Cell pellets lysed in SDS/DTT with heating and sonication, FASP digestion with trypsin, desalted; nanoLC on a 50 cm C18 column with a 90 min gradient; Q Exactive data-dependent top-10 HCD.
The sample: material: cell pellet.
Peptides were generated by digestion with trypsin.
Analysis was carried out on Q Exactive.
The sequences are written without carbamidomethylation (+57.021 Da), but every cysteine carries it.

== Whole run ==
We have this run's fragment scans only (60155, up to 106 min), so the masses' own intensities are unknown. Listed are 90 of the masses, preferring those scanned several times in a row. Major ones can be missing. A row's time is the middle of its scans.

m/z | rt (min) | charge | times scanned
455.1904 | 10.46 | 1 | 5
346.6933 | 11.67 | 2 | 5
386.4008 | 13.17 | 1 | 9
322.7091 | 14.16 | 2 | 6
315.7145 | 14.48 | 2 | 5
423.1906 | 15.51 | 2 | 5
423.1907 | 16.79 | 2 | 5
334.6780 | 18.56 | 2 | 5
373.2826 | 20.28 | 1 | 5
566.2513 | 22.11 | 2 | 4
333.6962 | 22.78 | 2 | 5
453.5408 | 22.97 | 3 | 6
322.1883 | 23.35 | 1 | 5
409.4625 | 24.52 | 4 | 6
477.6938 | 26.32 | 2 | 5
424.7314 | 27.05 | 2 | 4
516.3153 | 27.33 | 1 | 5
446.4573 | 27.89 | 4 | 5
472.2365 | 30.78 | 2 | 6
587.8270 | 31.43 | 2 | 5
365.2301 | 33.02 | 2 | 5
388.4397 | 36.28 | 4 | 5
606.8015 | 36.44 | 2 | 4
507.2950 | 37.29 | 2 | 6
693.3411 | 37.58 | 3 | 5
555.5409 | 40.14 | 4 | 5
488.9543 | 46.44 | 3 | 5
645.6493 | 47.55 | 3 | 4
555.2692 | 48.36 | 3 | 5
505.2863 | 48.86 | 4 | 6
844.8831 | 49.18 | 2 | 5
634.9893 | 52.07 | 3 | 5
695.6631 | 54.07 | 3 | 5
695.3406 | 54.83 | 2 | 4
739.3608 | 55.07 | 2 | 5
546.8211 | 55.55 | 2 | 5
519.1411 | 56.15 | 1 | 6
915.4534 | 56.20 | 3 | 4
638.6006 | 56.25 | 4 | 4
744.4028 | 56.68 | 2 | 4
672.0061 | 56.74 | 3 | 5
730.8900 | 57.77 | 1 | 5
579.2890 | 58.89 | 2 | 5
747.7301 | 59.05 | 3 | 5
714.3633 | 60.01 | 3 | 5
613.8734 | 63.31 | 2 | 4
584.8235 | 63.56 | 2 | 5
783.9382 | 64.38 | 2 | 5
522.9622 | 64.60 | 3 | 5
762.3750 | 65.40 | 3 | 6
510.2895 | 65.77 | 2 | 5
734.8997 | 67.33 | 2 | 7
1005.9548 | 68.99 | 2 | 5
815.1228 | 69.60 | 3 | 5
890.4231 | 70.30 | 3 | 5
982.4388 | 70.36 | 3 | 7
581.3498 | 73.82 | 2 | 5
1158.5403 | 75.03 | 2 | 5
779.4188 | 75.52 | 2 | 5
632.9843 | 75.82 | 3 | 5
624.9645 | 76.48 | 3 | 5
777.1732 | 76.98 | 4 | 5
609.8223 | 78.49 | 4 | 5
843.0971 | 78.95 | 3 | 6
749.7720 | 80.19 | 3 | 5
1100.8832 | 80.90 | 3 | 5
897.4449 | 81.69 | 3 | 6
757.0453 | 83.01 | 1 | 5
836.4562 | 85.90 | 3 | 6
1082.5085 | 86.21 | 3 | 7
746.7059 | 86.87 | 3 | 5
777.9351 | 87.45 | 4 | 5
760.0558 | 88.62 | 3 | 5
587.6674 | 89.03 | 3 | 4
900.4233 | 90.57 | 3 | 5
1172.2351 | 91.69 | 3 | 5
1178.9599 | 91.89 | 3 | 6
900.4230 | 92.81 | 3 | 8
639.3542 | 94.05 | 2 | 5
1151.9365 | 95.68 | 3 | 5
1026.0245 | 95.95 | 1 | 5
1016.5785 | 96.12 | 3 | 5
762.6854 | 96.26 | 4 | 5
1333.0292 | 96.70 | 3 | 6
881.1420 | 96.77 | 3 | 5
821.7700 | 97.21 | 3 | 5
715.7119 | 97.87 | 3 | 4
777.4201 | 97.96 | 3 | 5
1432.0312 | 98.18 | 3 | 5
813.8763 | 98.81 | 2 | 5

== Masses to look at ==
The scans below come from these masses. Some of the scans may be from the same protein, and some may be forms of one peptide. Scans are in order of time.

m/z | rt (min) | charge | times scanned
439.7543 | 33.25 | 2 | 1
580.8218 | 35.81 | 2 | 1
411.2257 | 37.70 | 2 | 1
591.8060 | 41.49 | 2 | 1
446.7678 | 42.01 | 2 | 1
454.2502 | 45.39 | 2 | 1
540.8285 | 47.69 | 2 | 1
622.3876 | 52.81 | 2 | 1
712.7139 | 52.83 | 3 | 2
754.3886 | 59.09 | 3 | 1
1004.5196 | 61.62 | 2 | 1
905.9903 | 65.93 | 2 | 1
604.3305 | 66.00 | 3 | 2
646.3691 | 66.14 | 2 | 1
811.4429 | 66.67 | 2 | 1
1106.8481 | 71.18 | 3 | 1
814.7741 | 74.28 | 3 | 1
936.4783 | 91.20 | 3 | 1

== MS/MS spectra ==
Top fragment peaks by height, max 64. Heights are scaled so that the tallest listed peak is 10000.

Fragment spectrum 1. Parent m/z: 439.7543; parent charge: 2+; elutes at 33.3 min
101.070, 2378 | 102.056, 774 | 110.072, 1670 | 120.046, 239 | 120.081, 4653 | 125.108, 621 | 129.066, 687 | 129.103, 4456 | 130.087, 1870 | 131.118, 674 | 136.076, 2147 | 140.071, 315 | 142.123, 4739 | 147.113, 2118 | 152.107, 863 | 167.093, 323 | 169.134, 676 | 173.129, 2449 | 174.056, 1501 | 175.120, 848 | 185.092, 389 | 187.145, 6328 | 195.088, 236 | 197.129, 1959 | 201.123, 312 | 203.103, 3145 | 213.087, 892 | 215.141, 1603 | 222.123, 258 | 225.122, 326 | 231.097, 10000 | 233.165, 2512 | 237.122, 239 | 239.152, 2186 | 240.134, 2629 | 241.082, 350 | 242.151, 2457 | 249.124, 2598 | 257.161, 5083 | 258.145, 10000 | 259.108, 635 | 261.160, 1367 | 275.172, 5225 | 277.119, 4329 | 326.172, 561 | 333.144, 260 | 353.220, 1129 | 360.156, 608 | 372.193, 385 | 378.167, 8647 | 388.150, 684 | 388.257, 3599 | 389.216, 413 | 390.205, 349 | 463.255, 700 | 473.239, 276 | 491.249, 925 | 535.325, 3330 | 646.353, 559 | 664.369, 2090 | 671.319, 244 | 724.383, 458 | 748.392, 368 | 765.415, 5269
Ranking:
1. ITEFIQK (confidence 99%)
Source protein: Isochorismatase family protein (FUT82_14095, A0AAE6IW25, Treponema phagedenis)
Interpreted peaks: y1 (147.113), y2 (275.172), y3 (388.257), y4 (535.325), y5 (664.369), y6 (765.415), b2 (215.141), b4 (491.249), y1-H2O (129.103), y1-NH3 (130.087), y2-H2O (257.161), y2-NH3 (258.145), y5-H2O (646.353), y6-NH3 (748.392), b2-H2O (197.129), b3-H2O (326.172), b4-H2O (473.239), a2 (187.145), a4 (463.255), TEF-H2O internal (360.156), EFI-H2O internal (372.193), TEF internal (378.167), FIQ internal (389.216), EFI internal (390.205), Q immonium (101.070), E immonium (102.056), F immonium (120.081)

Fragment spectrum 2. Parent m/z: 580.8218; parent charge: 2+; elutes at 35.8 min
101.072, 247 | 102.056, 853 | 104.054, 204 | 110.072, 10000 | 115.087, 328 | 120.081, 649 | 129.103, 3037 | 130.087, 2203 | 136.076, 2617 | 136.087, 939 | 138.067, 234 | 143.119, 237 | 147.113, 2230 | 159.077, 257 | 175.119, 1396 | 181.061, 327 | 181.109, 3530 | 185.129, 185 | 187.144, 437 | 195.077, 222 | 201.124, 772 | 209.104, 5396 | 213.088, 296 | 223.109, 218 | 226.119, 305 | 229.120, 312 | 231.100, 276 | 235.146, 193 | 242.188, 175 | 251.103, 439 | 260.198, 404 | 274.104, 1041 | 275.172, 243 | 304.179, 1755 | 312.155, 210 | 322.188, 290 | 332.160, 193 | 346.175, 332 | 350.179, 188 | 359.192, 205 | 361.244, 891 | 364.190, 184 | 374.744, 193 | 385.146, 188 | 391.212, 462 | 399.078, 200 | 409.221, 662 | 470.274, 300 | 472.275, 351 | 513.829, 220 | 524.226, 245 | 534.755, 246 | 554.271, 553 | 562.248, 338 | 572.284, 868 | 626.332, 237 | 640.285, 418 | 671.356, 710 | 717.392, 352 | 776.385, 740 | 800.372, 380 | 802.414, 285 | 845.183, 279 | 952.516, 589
Ranking:
1. HALSYVETLK (confidence 99%)
Source protein: Isochorismatase family protein (FUT82_14095, A0AAE6IW25, Treponema phagedenis)
Interpreted peaks: y1 (147.113), y2 (260.198), y3 (361.244), b2 (209.104), b3 (322.188), b4 (409.221), b5 (572.284), b6 (671.356), y1-H2O (129.103), y1-NH3 (130.087), y2-H2O (242.188), y4-H2O (472.275), b3-H2O (304.179), b4-H2O (391.212), b5-H2O (554.271), a2 (181.109), AL internal (185.129), LS internal (201.124), ET-H2O internal (213.088), SY-CO internal (223.109), VE internal (229.120), ET internal (231.100), SY internal (251.103), E immonium (102.056), H immonium (110.072), Y immonium (136.076)

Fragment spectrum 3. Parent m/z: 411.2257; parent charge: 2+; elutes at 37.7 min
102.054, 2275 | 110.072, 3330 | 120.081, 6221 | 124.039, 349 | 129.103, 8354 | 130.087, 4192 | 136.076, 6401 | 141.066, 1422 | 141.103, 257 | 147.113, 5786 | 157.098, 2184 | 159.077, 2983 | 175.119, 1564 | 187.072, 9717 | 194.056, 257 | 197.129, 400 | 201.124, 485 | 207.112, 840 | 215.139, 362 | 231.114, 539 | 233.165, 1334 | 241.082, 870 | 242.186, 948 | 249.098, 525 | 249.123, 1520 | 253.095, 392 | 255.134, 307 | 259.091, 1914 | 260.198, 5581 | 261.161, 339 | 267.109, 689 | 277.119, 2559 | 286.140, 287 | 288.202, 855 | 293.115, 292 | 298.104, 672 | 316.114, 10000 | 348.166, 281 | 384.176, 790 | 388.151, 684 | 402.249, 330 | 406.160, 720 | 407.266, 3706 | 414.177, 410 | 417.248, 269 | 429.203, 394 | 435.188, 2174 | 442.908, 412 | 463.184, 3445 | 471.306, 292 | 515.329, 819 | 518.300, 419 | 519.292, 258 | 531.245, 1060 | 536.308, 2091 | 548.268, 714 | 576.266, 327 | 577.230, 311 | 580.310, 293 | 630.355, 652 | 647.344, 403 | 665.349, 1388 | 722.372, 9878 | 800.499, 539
Ranking:
1. VGEEFLK (confidence 99%)
Source protein: Isochorismatase family protein (FUT82_14095, A0AAE6IW25, Treponema phagedenis)
Interpreted peaks: y1 (147.113), y2 (260.198), y3 (407.266), y4 (536.308), y5 (665.349), y6 (722.372), b2 (157.098), b3 (286.140), y1-NH3 (130.087), y2-H2O (242.186), y4-H2O (518.300), y5-H2O (647.344), a2 (129.103), GE-CO internal (159.077), GE internal (187.072), FL-CO internal (233.165), EE-H2O internal (241.082), EF-CO internal (249.123), EE internal (259.091), FL internal (261.161), EF internal (277.119), GEE-H2O internal (298.104), GEE internal (316.114), EEF-H2O internal (388.151), EEF internal (406.160), GEEF internal (463.184), E immonium (102.054), F immonium (120.081)

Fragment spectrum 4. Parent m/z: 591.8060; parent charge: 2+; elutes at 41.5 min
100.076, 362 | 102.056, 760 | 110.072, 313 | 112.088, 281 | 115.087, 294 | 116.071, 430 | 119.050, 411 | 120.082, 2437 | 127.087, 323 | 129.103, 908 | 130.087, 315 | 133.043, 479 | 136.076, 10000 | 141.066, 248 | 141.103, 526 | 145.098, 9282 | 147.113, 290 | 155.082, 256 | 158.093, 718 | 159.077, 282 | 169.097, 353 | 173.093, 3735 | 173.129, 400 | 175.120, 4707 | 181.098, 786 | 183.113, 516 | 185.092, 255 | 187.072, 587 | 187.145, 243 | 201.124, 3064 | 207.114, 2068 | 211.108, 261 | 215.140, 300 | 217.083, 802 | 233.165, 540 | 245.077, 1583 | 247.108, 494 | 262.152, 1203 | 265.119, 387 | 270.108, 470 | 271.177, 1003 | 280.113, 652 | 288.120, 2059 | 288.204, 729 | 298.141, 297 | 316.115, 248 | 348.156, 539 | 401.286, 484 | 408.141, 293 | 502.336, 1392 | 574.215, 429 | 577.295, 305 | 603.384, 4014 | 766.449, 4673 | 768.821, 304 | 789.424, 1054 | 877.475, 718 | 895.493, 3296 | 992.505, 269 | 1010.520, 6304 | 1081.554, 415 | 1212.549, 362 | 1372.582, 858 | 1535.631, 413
Ranking:
1. TADEYTTIIR (confidence 99%)
Source protein: Type III pantothenate kinase (coaX, A0A0B7GVM8, Treponema phagedenis)
Interpreted peaks: y1 (175.120), y2 (288.204), y3 (401.286), y4 (502.336), y5 (603.384), y6 (766.449), y7 (895.493), y8 (1010.520), y9 (1081.554), b2 (173.093), b3 (288.120), y1-NH3 (158.093), y2-NH3 (271.177), y7-H2O (877.475), y8-H2O (992.505), b2-H2O (155.082), b3-H2O (270.108), a2 (145.098), AD-CO internal (159.077), AD internal (187.072), TI-CO internal (187.145), TI internal (215.140), DE-CO internal (217.083), DE internal (245.077), YT-H2O internal (247.108), YT internal (265.119), ADE internal (316.115), DEY internal (408.141), E immonium (102.056), R-NH3 immonium (112.088), Y immonium (136.076)

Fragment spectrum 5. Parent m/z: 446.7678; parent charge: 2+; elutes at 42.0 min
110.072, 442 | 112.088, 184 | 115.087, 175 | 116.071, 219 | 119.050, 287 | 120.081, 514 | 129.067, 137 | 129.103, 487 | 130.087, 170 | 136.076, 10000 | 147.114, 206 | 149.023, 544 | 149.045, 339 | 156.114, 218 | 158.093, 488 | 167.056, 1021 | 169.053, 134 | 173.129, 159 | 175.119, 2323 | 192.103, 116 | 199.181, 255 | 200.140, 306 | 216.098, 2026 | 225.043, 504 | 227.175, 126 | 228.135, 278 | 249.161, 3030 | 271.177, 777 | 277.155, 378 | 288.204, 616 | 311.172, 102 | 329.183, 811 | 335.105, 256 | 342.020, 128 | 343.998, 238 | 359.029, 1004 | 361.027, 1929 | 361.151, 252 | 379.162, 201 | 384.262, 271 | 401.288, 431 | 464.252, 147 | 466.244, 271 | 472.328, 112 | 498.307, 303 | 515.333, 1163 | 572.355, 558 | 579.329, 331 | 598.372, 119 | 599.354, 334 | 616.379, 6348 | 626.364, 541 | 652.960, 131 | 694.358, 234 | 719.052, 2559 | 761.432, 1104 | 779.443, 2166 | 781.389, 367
Ranking:
1. LYTNILR (confidence 99%)
Source protein: Type III pantothenate kinase (coaX, A0A0B7GVM8, Treponema phagedenis)
Interpreted peaks: y1 (175.119), y2 (288.204), y3 (401.288), y4 (515.333), y5 (616.379), y6 (779.443), b2 (277.155), y1-NH3 (158.093), y2-NH3 (271.177), y3-NH3 (384.262), y4-NH3 (498.307), y5-H2O (598.372), y5-NH3 (599.354), y6-H2O (761.432), a2 (249.161), IL-CO internal (199.181), NI-CO internal (200.140), TN internal (216.098), IL internal (227.175), NI internal (228.135), TNI-H2O internal (311.172), TNI internal (329.183), YTN-H2O internal (361.151), YTN internal (379.162), R-NH3 immonium (112.088), Y immonium (136.076)
Probable second peptide in the scan: ISDIFSGR/2 at m/z 447.74, with y4 (466.244), y5 (579.329), y6 (694.358), y7 (781.389)

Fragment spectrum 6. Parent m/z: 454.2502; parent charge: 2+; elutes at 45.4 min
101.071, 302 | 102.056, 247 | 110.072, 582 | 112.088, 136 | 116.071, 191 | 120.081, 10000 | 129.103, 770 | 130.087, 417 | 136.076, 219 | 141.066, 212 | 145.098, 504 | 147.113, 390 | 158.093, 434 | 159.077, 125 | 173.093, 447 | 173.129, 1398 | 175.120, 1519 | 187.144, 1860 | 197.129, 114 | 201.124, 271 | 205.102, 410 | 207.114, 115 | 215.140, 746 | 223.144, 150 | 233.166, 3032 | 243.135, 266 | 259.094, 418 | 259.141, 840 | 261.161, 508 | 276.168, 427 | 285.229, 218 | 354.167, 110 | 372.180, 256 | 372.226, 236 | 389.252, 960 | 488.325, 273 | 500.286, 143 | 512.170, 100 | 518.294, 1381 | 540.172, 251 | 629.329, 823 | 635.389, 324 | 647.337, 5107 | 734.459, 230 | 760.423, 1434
Ranking:
1. FLEENKK (confidence 90%)
2. FLEELTR (confidence 5%)
More than one sequence is compatible with the scan.
Interpreted peaks for the first candidate: y1 (147.113), y3 (389.252), y4 (518.294), y5 (647.337), y6 (760.423), b2 (261.161), y1-H2O (129.103), y1-NH3 (130.087), y3-NH3 (372.226), y4-H2O (500.286), y5-H2O (629.329), a2 (233.166), LE-CO internal (215.140), LE internal (243.135), EE internal (259.094), LEE-H2O internal (354.167), LEE internal (372.180), E immonium (102.056), F immonium (120.081)

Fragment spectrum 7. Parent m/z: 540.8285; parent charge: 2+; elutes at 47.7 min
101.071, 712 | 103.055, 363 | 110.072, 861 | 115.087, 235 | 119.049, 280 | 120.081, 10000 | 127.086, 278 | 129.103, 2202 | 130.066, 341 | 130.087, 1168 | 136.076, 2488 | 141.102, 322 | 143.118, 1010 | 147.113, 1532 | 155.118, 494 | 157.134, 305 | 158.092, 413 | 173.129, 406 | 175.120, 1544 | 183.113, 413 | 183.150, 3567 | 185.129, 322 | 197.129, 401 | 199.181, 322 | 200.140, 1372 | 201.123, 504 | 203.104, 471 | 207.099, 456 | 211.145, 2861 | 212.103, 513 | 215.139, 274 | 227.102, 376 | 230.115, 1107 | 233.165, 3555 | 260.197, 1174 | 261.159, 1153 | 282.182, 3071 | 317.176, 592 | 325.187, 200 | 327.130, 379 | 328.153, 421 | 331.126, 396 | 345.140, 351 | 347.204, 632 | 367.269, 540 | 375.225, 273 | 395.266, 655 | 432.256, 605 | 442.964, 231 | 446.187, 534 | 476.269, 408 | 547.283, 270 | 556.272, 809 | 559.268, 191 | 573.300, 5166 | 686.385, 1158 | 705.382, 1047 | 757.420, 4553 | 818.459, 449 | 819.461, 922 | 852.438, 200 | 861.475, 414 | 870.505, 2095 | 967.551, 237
Ranking:
1. LPIAIPETAR (confidence 99%)
Source protein: Type III pantothenate kinase (coaX, A0A0B7GVM8, Treponema phagedenis)
Interpreted peaks: y1 (175.120), y3 (347.204), y5 (573.300), y6 (686.385), y7 (757.420), y8 (870.505), y9 (967.551), b2 (211.145), b4 (395.266), y1-NH3 (158.092), y5-NH3 (556.272), a2 (183.150), a4 (367.269), PIA internal (282.182), PET internal (328.153)
Probable second peptide in the scan: FLLTQTDIK/2 at m/z 539.81, with y1 (147.113), y2 (260.197), b2 (261.159), y3 (375.225), y4 (476.269), y6 (705.382), y7 (818.459)

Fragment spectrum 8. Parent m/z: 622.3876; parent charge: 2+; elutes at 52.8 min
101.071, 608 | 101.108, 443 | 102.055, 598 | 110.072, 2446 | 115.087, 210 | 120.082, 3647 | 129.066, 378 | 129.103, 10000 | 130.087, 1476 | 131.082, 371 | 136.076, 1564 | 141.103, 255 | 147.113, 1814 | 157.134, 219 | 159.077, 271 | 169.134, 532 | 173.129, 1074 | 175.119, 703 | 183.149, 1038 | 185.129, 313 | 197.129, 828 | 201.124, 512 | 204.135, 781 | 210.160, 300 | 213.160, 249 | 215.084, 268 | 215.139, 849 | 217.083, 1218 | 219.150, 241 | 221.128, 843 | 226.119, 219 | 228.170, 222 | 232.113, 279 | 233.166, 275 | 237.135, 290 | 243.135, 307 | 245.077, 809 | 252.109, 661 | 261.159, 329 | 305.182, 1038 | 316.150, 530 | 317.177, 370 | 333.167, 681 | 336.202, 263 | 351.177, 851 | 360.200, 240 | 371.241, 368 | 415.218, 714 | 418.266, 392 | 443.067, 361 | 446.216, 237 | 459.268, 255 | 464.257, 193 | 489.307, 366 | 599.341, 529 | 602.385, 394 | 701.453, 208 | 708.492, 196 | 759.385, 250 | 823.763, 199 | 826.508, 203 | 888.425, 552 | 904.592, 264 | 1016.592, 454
Ranking:
1. KVTDVVLALTGK (confidence 99%)
Source protein: PTS system N-acetylmuramic acid-specific EIIBC component (FUT82_04560, A0A0B7GU05, Treponema phagedenis)
Interpreted peaks: y1 (147.113), y2 (204.135), y3 (305.182), y4 (418.266), y5 (489.307), y6 (602.385), y7 (701.453), y10 (1016.592), b2 (228.170), b8 (826.508), y1-H2O (129.103), y1-NH3 (130.087), b2-H2O (210.160), a1 (101.108)

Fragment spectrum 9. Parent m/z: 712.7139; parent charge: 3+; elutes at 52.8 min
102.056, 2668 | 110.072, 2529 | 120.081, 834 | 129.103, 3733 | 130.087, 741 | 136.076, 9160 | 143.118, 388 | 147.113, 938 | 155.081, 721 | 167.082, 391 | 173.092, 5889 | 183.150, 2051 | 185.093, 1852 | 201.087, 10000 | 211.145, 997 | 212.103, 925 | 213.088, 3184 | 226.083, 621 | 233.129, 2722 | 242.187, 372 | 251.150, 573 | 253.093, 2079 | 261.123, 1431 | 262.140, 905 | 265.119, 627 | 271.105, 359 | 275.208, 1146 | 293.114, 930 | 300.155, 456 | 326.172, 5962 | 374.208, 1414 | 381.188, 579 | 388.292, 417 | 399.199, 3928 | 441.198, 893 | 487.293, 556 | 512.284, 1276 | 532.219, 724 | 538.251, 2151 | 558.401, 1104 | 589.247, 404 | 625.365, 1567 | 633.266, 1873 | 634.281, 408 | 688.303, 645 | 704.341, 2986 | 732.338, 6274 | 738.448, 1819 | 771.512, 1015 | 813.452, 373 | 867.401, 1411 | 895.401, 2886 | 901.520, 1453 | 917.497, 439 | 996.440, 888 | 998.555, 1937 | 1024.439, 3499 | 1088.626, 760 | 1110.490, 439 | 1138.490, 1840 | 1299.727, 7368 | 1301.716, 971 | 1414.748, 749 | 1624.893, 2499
Ranking:
1. AEVPDPLDPNSTENVGLLKK (confidence 99%)
Source protein: Isochorismatase family protein (FUT82_14095, A0AAE6IW25, Treponema phagedenis)
Interpreted peaks: y1 (147.113), y2 (275.208), y3 (388.292), y5 (558.401), y7 (771.512), y10 (1088.626), y12 (1299.727), y13 (1414.748), y15 (1624.893), b2 (201.087), b3 (300.155), y1-H2O (129.103), y1-NH3 (130.087), a2 (173.092), EVP internal (326.172), EVPD internal (441.198), PDPLD internal (538.251), E immonium (102.056)
Probable second peptide in the scan: DRMETVYENPYILIHDK/3 at m/z 712.69, with y2 (262.140), y3 (399.199), y4 (512.284), b4 (532.219), y5 (625.365), b5 (633.266), b6 (732.338), y6 (738.448), b7 (895.401), y7 (901.520), b8 (1024.439), b9 (1138.490)

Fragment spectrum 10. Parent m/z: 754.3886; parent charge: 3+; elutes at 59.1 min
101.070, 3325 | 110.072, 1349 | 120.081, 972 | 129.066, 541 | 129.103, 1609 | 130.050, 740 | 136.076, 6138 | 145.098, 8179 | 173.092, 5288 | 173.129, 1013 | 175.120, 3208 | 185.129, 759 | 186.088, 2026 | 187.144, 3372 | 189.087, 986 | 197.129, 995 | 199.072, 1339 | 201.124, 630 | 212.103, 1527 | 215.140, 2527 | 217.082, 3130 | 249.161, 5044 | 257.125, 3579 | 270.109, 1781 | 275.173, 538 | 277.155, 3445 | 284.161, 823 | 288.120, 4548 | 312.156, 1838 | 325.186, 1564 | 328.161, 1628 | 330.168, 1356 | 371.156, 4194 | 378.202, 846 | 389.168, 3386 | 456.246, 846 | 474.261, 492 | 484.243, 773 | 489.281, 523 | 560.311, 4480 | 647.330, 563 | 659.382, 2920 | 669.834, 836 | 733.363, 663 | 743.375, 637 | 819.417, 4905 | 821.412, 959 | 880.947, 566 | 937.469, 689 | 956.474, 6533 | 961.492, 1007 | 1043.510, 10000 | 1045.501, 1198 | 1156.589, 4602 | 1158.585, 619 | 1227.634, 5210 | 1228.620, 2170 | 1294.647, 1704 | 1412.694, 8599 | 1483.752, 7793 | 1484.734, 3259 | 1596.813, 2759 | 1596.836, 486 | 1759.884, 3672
Ranking:
1. TADTIYIAGQALSHCVANTVR (confidence 99%)
Source protein: Isochorismatase family protein (FUT82_14095, A0AAE6IW25, Treponema phagedenis)
Interpreted peaks: y1 (175.120), y4 (489.281), y5 (560.311), y6 (659.382), y7 (819.417), y8 (956.474), y9 (1043.510), y10 (1156.589), y11 (1227.634), y13 (1412.694), y14 (1483.752), y15 (1596.836), y16 (1759.884), b2 (173.092), b3 (288.120), b4 (389.168), y12-NH3++ (669.834), y14-H2O++ (733.363), b3-H2O (270.109), b4-H2O (371.156), b5-H2O (484.243), a2 (145.098), AG internal (129.066), LS-CO internal (173.129), IA internal (185.129), GQ internal (186.088), TI-CO internal (187.144), DT-CO internal (189.087), TI-H2O internal (197.129), DT-H2O internal (199.072), LS internal (201.124), TI internal (215.140), DT internal (217.082), IY-CO internal (249.161), AGQ internal (257.125), IY internal (277.155), DTI-H2O internal (312.156), AGQA internal (328.161), DTI internal (330.168), TIY internal (378.202), Q immonium (101.070), H immonium (110.072), Y immonium (136.076)

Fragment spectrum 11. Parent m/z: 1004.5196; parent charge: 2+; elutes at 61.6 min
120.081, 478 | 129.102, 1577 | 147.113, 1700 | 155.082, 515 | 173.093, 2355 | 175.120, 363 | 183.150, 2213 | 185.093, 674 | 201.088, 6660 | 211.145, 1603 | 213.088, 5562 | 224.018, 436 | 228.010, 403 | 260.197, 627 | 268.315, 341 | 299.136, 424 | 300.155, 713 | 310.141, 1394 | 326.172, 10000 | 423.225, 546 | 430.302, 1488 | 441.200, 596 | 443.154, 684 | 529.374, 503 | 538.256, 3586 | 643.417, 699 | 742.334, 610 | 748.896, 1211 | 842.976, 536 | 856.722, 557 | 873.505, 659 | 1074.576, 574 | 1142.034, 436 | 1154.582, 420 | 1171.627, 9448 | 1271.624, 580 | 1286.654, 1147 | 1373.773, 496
Relative to scan 9, this peptide measures about 128.10 Da lighter. Shared peaks include scan 9's b2, b3 and y1. Shifted by that mass: that scan's y3 to 260.197 (y2 here), y5 to 430.302 (y4 here), y7 to 643.417 (y6 here), y12 to 1171.627 (y11 here), y13 to 1286.654 (y12 here).
Ranking:
1. AEVPDPLDPNSTENVGLLK (confidence 99%)
Source protein: Isochorismatase family protein (FUT82_14095, A0AAE6IW25, Treponema phagedenis)
Interpreted peaks: y1 (147.113), y2 (260.197), y4 (430.302), y5 (529.374), y6 (643.417), y8 (873.505), y10 (1074.576), y11 (1171.627), y12 (1286.654), y14++ (748.896), b2 (201.088), b3 (300.155), y1-H2O (129.102), a2 (173.093), PL-CO internal (183.150), PD-CO internal (185.093), PL internal (211.145), PD internal (213.088), PNS internal (299.136), PDP internal (310.141), EVP internal (326.172), PDPL internal (423.225), EVPD internal (441.200)

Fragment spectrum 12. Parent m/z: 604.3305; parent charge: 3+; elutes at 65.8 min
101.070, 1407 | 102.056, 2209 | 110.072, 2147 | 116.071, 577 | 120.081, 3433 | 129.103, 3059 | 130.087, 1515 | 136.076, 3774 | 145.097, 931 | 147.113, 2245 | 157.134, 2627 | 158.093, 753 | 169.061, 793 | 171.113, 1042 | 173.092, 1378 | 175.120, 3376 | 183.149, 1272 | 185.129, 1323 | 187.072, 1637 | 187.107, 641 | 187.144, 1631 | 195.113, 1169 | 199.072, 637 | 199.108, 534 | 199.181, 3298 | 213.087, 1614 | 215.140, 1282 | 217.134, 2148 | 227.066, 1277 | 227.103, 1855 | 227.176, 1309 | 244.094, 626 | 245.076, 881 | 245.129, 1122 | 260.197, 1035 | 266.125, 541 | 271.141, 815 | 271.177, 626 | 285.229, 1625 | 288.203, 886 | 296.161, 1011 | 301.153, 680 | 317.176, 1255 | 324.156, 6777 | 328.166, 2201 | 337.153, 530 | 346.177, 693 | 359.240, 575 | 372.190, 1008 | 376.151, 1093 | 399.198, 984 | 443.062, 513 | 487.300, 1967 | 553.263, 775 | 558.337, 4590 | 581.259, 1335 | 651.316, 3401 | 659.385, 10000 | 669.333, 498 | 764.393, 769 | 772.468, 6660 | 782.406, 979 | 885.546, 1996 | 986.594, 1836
Ranking:
1. EGAPPEPFTIITAQAIR (confidence 99%)
Source protein: Isochorismatase family protein (FUT82_14095, A0AAE6IW25, Treponema phagedenis)
Interpreted peaks: y1 (175.120), y2 (288.203), y3 (359.240), y4 (487.300), y5 (558.337), y6 (659.385), y7 (772.468), y8 (885.546), y9 (986.594), b2 (187.072), b6 (581.259), y1-NH3 (158.093), y2-NH3 (271.177), b2-H2O (169.061), b4-H2O (337.153), a1 (102.056), a6 (553.263), AQA internal (271.141), TAQ internal (301.153), PPE internal (324.156), PFT-H2O internal (328.166), PFT internal (346.177), TAQA internal (372.190), Q immonium (101.070), F immonium (120.081)

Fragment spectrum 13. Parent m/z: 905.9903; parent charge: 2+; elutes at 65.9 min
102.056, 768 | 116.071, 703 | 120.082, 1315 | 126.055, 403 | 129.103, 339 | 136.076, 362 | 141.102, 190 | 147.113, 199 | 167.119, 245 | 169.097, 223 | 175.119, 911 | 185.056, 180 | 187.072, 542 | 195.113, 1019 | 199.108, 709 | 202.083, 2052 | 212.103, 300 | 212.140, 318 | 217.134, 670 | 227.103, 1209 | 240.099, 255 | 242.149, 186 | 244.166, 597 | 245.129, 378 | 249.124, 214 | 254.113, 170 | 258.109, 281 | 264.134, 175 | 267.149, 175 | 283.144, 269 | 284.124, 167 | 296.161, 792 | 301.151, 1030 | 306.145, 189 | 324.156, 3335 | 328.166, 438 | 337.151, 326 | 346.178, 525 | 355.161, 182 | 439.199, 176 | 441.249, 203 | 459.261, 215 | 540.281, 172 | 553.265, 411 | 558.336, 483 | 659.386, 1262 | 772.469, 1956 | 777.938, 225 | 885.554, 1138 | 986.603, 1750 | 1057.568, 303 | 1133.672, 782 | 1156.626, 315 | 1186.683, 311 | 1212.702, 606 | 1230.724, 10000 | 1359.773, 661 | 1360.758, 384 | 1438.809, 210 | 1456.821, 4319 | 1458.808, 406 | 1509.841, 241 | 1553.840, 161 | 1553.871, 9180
The same neutral mass as scan 12, in a different charge state and at about the same time. Recurring here: scan 12's b2, y1, y5, y6, y7, y8 and y9.
Ranking:
1. EGAPPEPFTIITAQAIR (confidence 99%)
Source protein: Isochorismatase family protein (FUT82_14095, A0AAE6IW25, Treponema phagedenis)
Interpreted peaks: y1 (175.119), y5 (558.336), y6 (659.386), y7 (772.469), y8 (885.554), y9 (986.603), y10 (1133.672), y11 (1230.724), y12 (1359.773), y13 (1456.821), y14 (1553.871), b2 (187.072), b3 (258.109), b4 (355.161), y13-H2O (1438.809), b3-H2O (240.099), b4-H2O (337.151), a1 (102.056), AP-CO internal (141.102), PP-CO internal (167.119), AP internal (169.097), PP internal (195.113), PE-CO internal (199.108), PF-CO internal (217.134), PE internal (227.103), PF internal (245.129), FT internal (249.124), TAQ internal (301.151), PPE-H2O internal (306.145), PPE internal (324.156), PFT-H2O internal (328.166), PFT internal (346.178), PFTI internal (459.261), F immonium (120.082)

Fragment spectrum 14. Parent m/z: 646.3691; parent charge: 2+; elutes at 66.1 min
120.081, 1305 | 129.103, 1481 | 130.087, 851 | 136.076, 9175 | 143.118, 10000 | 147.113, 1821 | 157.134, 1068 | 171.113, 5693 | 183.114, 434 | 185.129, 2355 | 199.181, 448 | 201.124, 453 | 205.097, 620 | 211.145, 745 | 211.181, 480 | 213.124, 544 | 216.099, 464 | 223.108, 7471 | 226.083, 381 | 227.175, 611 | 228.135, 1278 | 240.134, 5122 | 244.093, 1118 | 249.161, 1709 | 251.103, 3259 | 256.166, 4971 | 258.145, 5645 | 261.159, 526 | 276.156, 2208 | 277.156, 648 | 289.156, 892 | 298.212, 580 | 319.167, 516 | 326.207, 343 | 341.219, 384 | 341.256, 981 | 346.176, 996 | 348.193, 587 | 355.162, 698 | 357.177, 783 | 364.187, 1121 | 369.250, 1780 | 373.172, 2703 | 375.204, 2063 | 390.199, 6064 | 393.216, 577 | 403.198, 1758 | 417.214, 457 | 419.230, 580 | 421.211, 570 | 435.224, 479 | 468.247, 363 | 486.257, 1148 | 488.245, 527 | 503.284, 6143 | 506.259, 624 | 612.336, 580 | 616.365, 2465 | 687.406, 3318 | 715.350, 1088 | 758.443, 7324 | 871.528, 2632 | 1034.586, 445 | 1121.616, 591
Ranking:
1. GLSYIAAILNEK (confidence 99%)
Source protein: Type III pantothenate kinase (coaX, A0A0B7GVM8, Treponema phagedenis)
Interpreted peaks: y1 (147.113), y2 (276.156), y3 (390.199), y4 (503.284), y5 (616.365), y6 (687.406), y7 (758.443), y8 (871.528), y9 (1034.586), y10 (1121.616), b2 (171.113), b3 (258.145), b4 (421.211), y1-H2O (129.103), y1-NH3 (130.087), y3-NH3 (373.172), y4-NH3 (486.257), b3-H2O (240.134), b4-H2O (403.198), a2 (143.118), a4 (393.216), IA-CO internal (157.134), LS-H2O internal (183.114), IA internal (185.129), IL-CO internal (199.181), LS internal (201.124), NE-CO internal (216.099), SY-CO internal (223.108), NE-H2O internal (226.083), IL internal (227.175), LN internal (228.135), NE internal (244.093), YI-CO internal (249.161), SY internal (251.103), IAA internal (256.166), YI internal (277.156), AIL internal (298.212), ILN internal (341.219), LSY-H2O internal (346.176), YIA internal (348.193), LNE internal (357.177), LSY internal (364.187), IAAI internal (369.250), YIAA internal (419.230), SYIA internal (435.224), Y immonium (136.076)

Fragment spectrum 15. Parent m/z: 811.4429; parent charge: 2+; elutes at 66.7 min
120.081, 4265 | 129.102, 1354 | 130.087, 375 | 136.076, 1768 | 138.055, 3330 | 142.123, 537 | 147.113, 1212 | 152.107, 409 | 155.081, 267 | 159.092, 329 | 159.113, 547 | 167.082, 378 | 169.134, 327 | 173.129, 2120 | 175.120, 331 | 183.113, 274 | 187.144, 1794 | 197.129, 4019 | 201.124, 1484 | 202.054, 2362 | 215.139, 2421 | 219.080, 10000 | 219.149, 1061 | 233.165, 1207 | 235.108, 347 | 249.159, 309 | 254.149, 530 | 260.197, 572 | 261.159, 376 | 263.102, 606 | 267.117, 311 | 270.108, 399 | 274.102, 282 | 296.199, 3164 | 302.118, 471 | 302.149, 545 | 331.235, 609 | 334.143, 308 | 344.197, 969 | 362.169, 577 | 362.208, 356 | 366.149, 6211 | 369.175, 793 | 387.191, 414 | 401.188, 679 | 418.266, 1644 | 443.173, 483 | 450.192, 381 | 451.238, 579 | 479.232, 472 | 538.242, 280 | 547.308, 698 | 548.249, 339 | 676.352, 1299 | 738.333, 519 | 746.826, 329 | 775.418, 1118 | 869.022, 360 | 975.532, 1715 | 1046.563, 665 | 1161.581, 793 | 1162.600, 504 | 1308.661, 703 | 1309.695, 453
Ranking:
1. LTVFDASLVEESALK (confidence 99%)
Source protein: PTS system N-acetylmuramic acid-specific EIIBC component (FUT82_04560, A0A0B7GU05, Treponema phagedenis)
Interpreted peaks: y1 (147.113), y2 (260.197), y3 (331.235), y4 (418.266), y5 (547.308), y6 (676.352), y7 (775.418), y9 (975.532), y10 (1046.563), y12 (1308.661), b2 (215.139), y1-H2O (129.102), y1-NH3 (130.087), b2-H2O (197.129), b3-H2O (296.199), a2 (187.144), DAS internal (274.102), VFD internal (362.169), F immonium (120.081)

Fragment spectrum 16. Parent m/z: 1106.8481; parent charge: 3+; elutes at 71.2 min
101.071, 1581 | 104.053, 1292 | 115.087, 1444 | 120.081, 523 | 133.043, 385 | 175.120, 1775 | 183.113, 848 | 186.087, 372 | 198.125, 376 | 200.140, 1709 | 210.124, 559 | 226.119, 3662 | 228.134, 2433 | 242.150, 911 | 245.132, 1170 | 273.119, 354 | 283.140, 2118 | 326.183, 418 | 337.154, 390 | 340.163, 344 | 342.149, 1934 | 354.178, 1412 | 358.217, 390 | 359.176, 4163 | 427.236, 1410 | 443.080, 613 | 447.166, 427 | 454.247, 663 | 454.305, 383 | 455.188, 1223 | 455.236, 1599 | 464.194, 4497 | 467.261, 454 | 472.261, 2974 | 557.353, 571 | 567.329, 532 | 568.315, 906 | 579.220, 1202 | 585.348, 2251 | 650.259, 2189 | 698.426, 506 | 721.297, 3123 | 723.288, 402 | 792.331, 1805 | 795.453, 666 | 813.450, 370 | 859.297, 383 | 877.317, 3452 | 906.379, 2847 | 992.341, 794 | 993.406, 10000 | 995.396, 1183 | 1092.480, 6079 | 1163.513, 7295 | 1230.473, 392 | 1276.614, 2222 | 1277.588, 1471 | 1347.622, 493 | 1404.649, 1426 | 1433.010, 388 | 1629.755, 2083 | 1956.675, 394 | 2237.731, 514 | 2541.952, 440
Ranking:
1. QVMLIIDPQNDFCDPQGALAVSNAAADCER (confidence 99%)
Source protein: Isochorismatase family protein (FUT82_14095, A0AAE6IW25, Treponema phagedenis)
Interpreted peaks: y1 (175.120), y3 (464.194), y4 (579.220), y5 (650.259), y6 (721.297), y7 (792.331), y8 (906.379), y9 (993.406), y10 (1092.480), y11 (1163.513), y12 (1276.614), y13 (1347.622), y14 (1404.649), y16 (1629.755), b2 (228.134), b3 (359.176), b4 (472.261), b5 (585.348), b6 (698.426), b7 (813.450), y3-NH3 (447.166), b2-H2O (210.124), b3-NH3 (342.149), b4-H2O (454.247), b4-NH3 (455.236), b5-H2O (567.329), b5-NH3 (568.315), b7-H2O (795.453), a1 (101.071), a2 (200.140), a5 (557.353), QG internal (186.087), PQ-CO internal (198.125), PQ internal (226.119), GAL internal (242.150), ML internal (245.132), SNA internal (273.119), PQG internal (283.140), PQN internal (340.163), PQGA internal (354.178), MLI internal (358.217), DPQN internal (455.188), PQGAL internal (467.261), M immonium (104.053), F immonium (120.081), C(cam) immonium (133.043)

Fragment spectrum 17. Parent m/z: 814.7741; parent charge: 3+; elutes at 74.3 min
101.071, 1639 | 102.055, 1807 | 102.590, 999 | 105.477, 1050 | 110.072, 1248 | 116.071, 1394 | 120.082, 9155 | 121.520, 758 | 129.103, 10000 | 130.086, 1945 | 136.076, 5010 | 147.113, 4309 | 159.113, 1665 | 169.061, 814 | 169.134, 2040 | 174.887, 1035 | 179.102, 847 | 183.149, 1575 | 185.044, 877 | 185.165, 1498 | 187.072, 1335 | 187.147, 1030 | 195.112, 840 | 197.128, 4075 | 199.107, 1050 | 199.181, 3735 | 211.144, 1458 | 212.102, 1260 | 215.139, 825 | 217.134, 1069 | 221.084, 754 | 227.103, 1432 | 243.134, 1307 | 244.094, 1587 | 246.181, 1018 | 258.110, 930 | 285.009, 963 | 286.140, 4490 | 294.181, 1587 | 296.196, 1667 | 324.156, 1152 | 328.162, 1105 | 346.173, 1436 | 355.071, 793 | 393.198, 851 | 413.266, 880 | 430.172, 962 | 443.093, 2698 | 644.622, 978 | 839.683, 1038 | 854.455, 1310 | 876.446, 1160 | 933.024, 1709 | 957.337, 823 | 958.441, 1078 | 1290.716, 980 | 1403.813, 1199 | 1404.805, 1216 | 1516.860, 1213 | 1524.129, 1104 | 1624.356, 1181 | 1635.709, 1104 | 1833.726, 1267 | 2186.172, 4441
Relative to scan 12, this peptide measures about 631.33 Da heavier. Recurring here: that scan's b2. Moved by the same mass: that scan's y6 to 1290.716 (y11 here), y7 to 1403.813 (y12 here).
Ranking:
1. EGAPPEPFTIITAQAIRENLFK (confidence 90%)
Source protein: Isochorismatase family protein (FUT82_14095, A0AAE6IW25, Treponema phagedenis)
Interpreted peaks: y1 (147.113), y2 (294.181), y11 (1290.716), y12 (1403.813), b2 (187.072), b3 (258.110), y1-H2O (129.103), y1-NH3 (130.086), b2-H2O (169.061), a1 (102.055), PPE internal (324.156), Q immonium (101.071), F immonium (120.082), y12 isotope (1404.805)

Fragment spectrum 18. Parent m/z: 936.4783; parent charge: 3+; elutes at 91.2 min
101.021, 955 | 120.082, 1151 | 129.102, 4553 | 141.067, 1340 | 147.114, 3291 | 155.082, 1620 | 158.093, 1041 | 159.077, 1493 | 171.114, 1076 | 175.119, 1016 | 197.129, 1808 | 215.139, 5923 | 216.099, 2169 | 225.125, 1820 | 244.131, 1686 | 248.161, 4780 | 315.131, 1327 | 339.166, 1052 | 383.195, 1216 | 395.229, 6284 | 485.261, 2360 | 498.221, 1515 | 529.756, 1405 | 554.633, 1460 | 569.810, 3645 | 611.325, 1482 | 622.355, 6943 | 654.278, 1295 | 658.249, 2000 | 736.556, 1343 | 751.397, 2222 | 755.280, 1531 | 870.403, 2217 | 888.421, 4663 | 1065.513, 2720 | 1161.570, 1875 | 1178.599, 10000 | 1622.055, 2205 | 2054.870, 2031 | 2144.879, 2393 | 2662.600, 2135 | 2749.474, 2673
Ranking:
1. ELGTDCLVVATGGLSGVLENAENLFTK (confidence 90%)
Source protein: Type III pantothenate kinase (coaX, A0A0B7GVM8, Treponema phagedenis)
Interpreted peaks: y1 (147.114), y2 (248.161), y3 (395.229), y5 (622.355), y6 (751.397), y9 (1065.513), y10 (1178.599), b8 (888.421), y1-H2O (129.102), y10-NH3 (1161.570), b2-H2O (225.125), b4-H2O (383.195), b5-H2O (498.221), b6-H2O (658.249), b8-H2O (870.403), a2 (215.139), GT-H2O internal (141.067), GT internal (159.077), LG internal (171.114), TGG internal (216.099), SGV internal (244.131), ENA internal (315.131), F immonium (120.082)

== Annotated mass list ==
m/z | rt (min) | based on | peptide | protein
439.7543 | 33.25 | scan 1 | ITEFIQK | Isochorismatase family protein (A0AAE6IW25)
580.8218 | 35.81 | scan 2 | HALSYVETLK | Isochorismatase family protein (A0AAE6IW25)
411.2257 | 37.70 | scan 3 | VGEEFLK | Isochorismatase family protein (A0AAE6IW25)
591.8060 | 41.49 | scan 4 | TADEYTTIIR | coaX
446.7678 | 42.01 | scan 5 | LYTNILR | coaX
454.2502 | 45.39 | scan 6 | FLEENKK | -
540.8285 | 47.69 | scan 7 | LPIAIPETAR | coaX
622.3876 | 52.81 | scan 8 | KVTDVVLALTGK | PTS system N-acetylmuramic acid-specific EIIBC component (A0A0B7GU05)
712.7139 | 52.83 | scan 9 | AEVPDPLDPNSTENVGLLKK | Isochorismatase family protein (A0AAE6IW25)
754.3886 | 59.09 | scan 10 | TADTIYIAGQALSHCVANTVR | Isochorismatase family protein (A0AAE6IW25)
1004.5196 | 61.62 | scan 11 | AEVPDPLDPNSTENVGLLK | Isochorismatase family protein (A0AAE6IW25)
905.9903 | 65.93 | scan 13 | EGAPPEPFTIITAQAIR | Isochorismatase family protein (A0AAE6IW25)
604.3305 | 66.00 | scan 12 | EGAPPEPFTIITAQAIR | Isochorismatase family protein (A0AAE6IW25)
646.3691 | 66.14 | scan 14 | GLSYIAAILNEK | coaX
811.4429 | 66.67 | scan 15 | LTVFDASLVEESALK | PTS system N-acetylmuramic acid-specific EIIBC component (A0A0B7GU05)
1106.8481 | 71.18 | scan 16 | QVMLIIDPQNDFCDPQGALAVSNAAADCER | Isochorismatase family protein (A0AAE6IW25)
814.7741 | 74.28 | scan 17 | EGAPPEPFTIITAQAIRENLFK | Isochorismatase family protein (A0AAE6IW25)
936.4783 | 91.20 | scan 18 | ELGTDCLVVATGGLSGVLENAENLFTK | coaX

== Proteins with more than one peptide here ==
- Scans 1, 2, 3, 9, 10, 11, 12, 13, 16 and 17: 9 peptides of Isochorismatase family protein (FUT82_14095, A0AAE6IW25, Treponema phagedenis). These scans cover residues 3-32, 69-90, 99-108, 150-156, 170-189, 192-212 and 239-245 of its 263 residues.
- Scans 4, 5, 7, 14 and 18: 5 peptides of Type III pantothenate kinase (coaX, A0A0B7GVM8, Treponema phagedenis). These scans cover residues 34-50, 102-111, 218-244 and 253-264 of its 264 residues.
- Scans 8 and 15: 2 peptides of PTS system N-acetylmuramic acid-specific EIIBC component (FUT82_04560, A0A0B7GU05, Treponema phagedenis). These scans cover residues 32-46 and 72-83 of its 473 residues.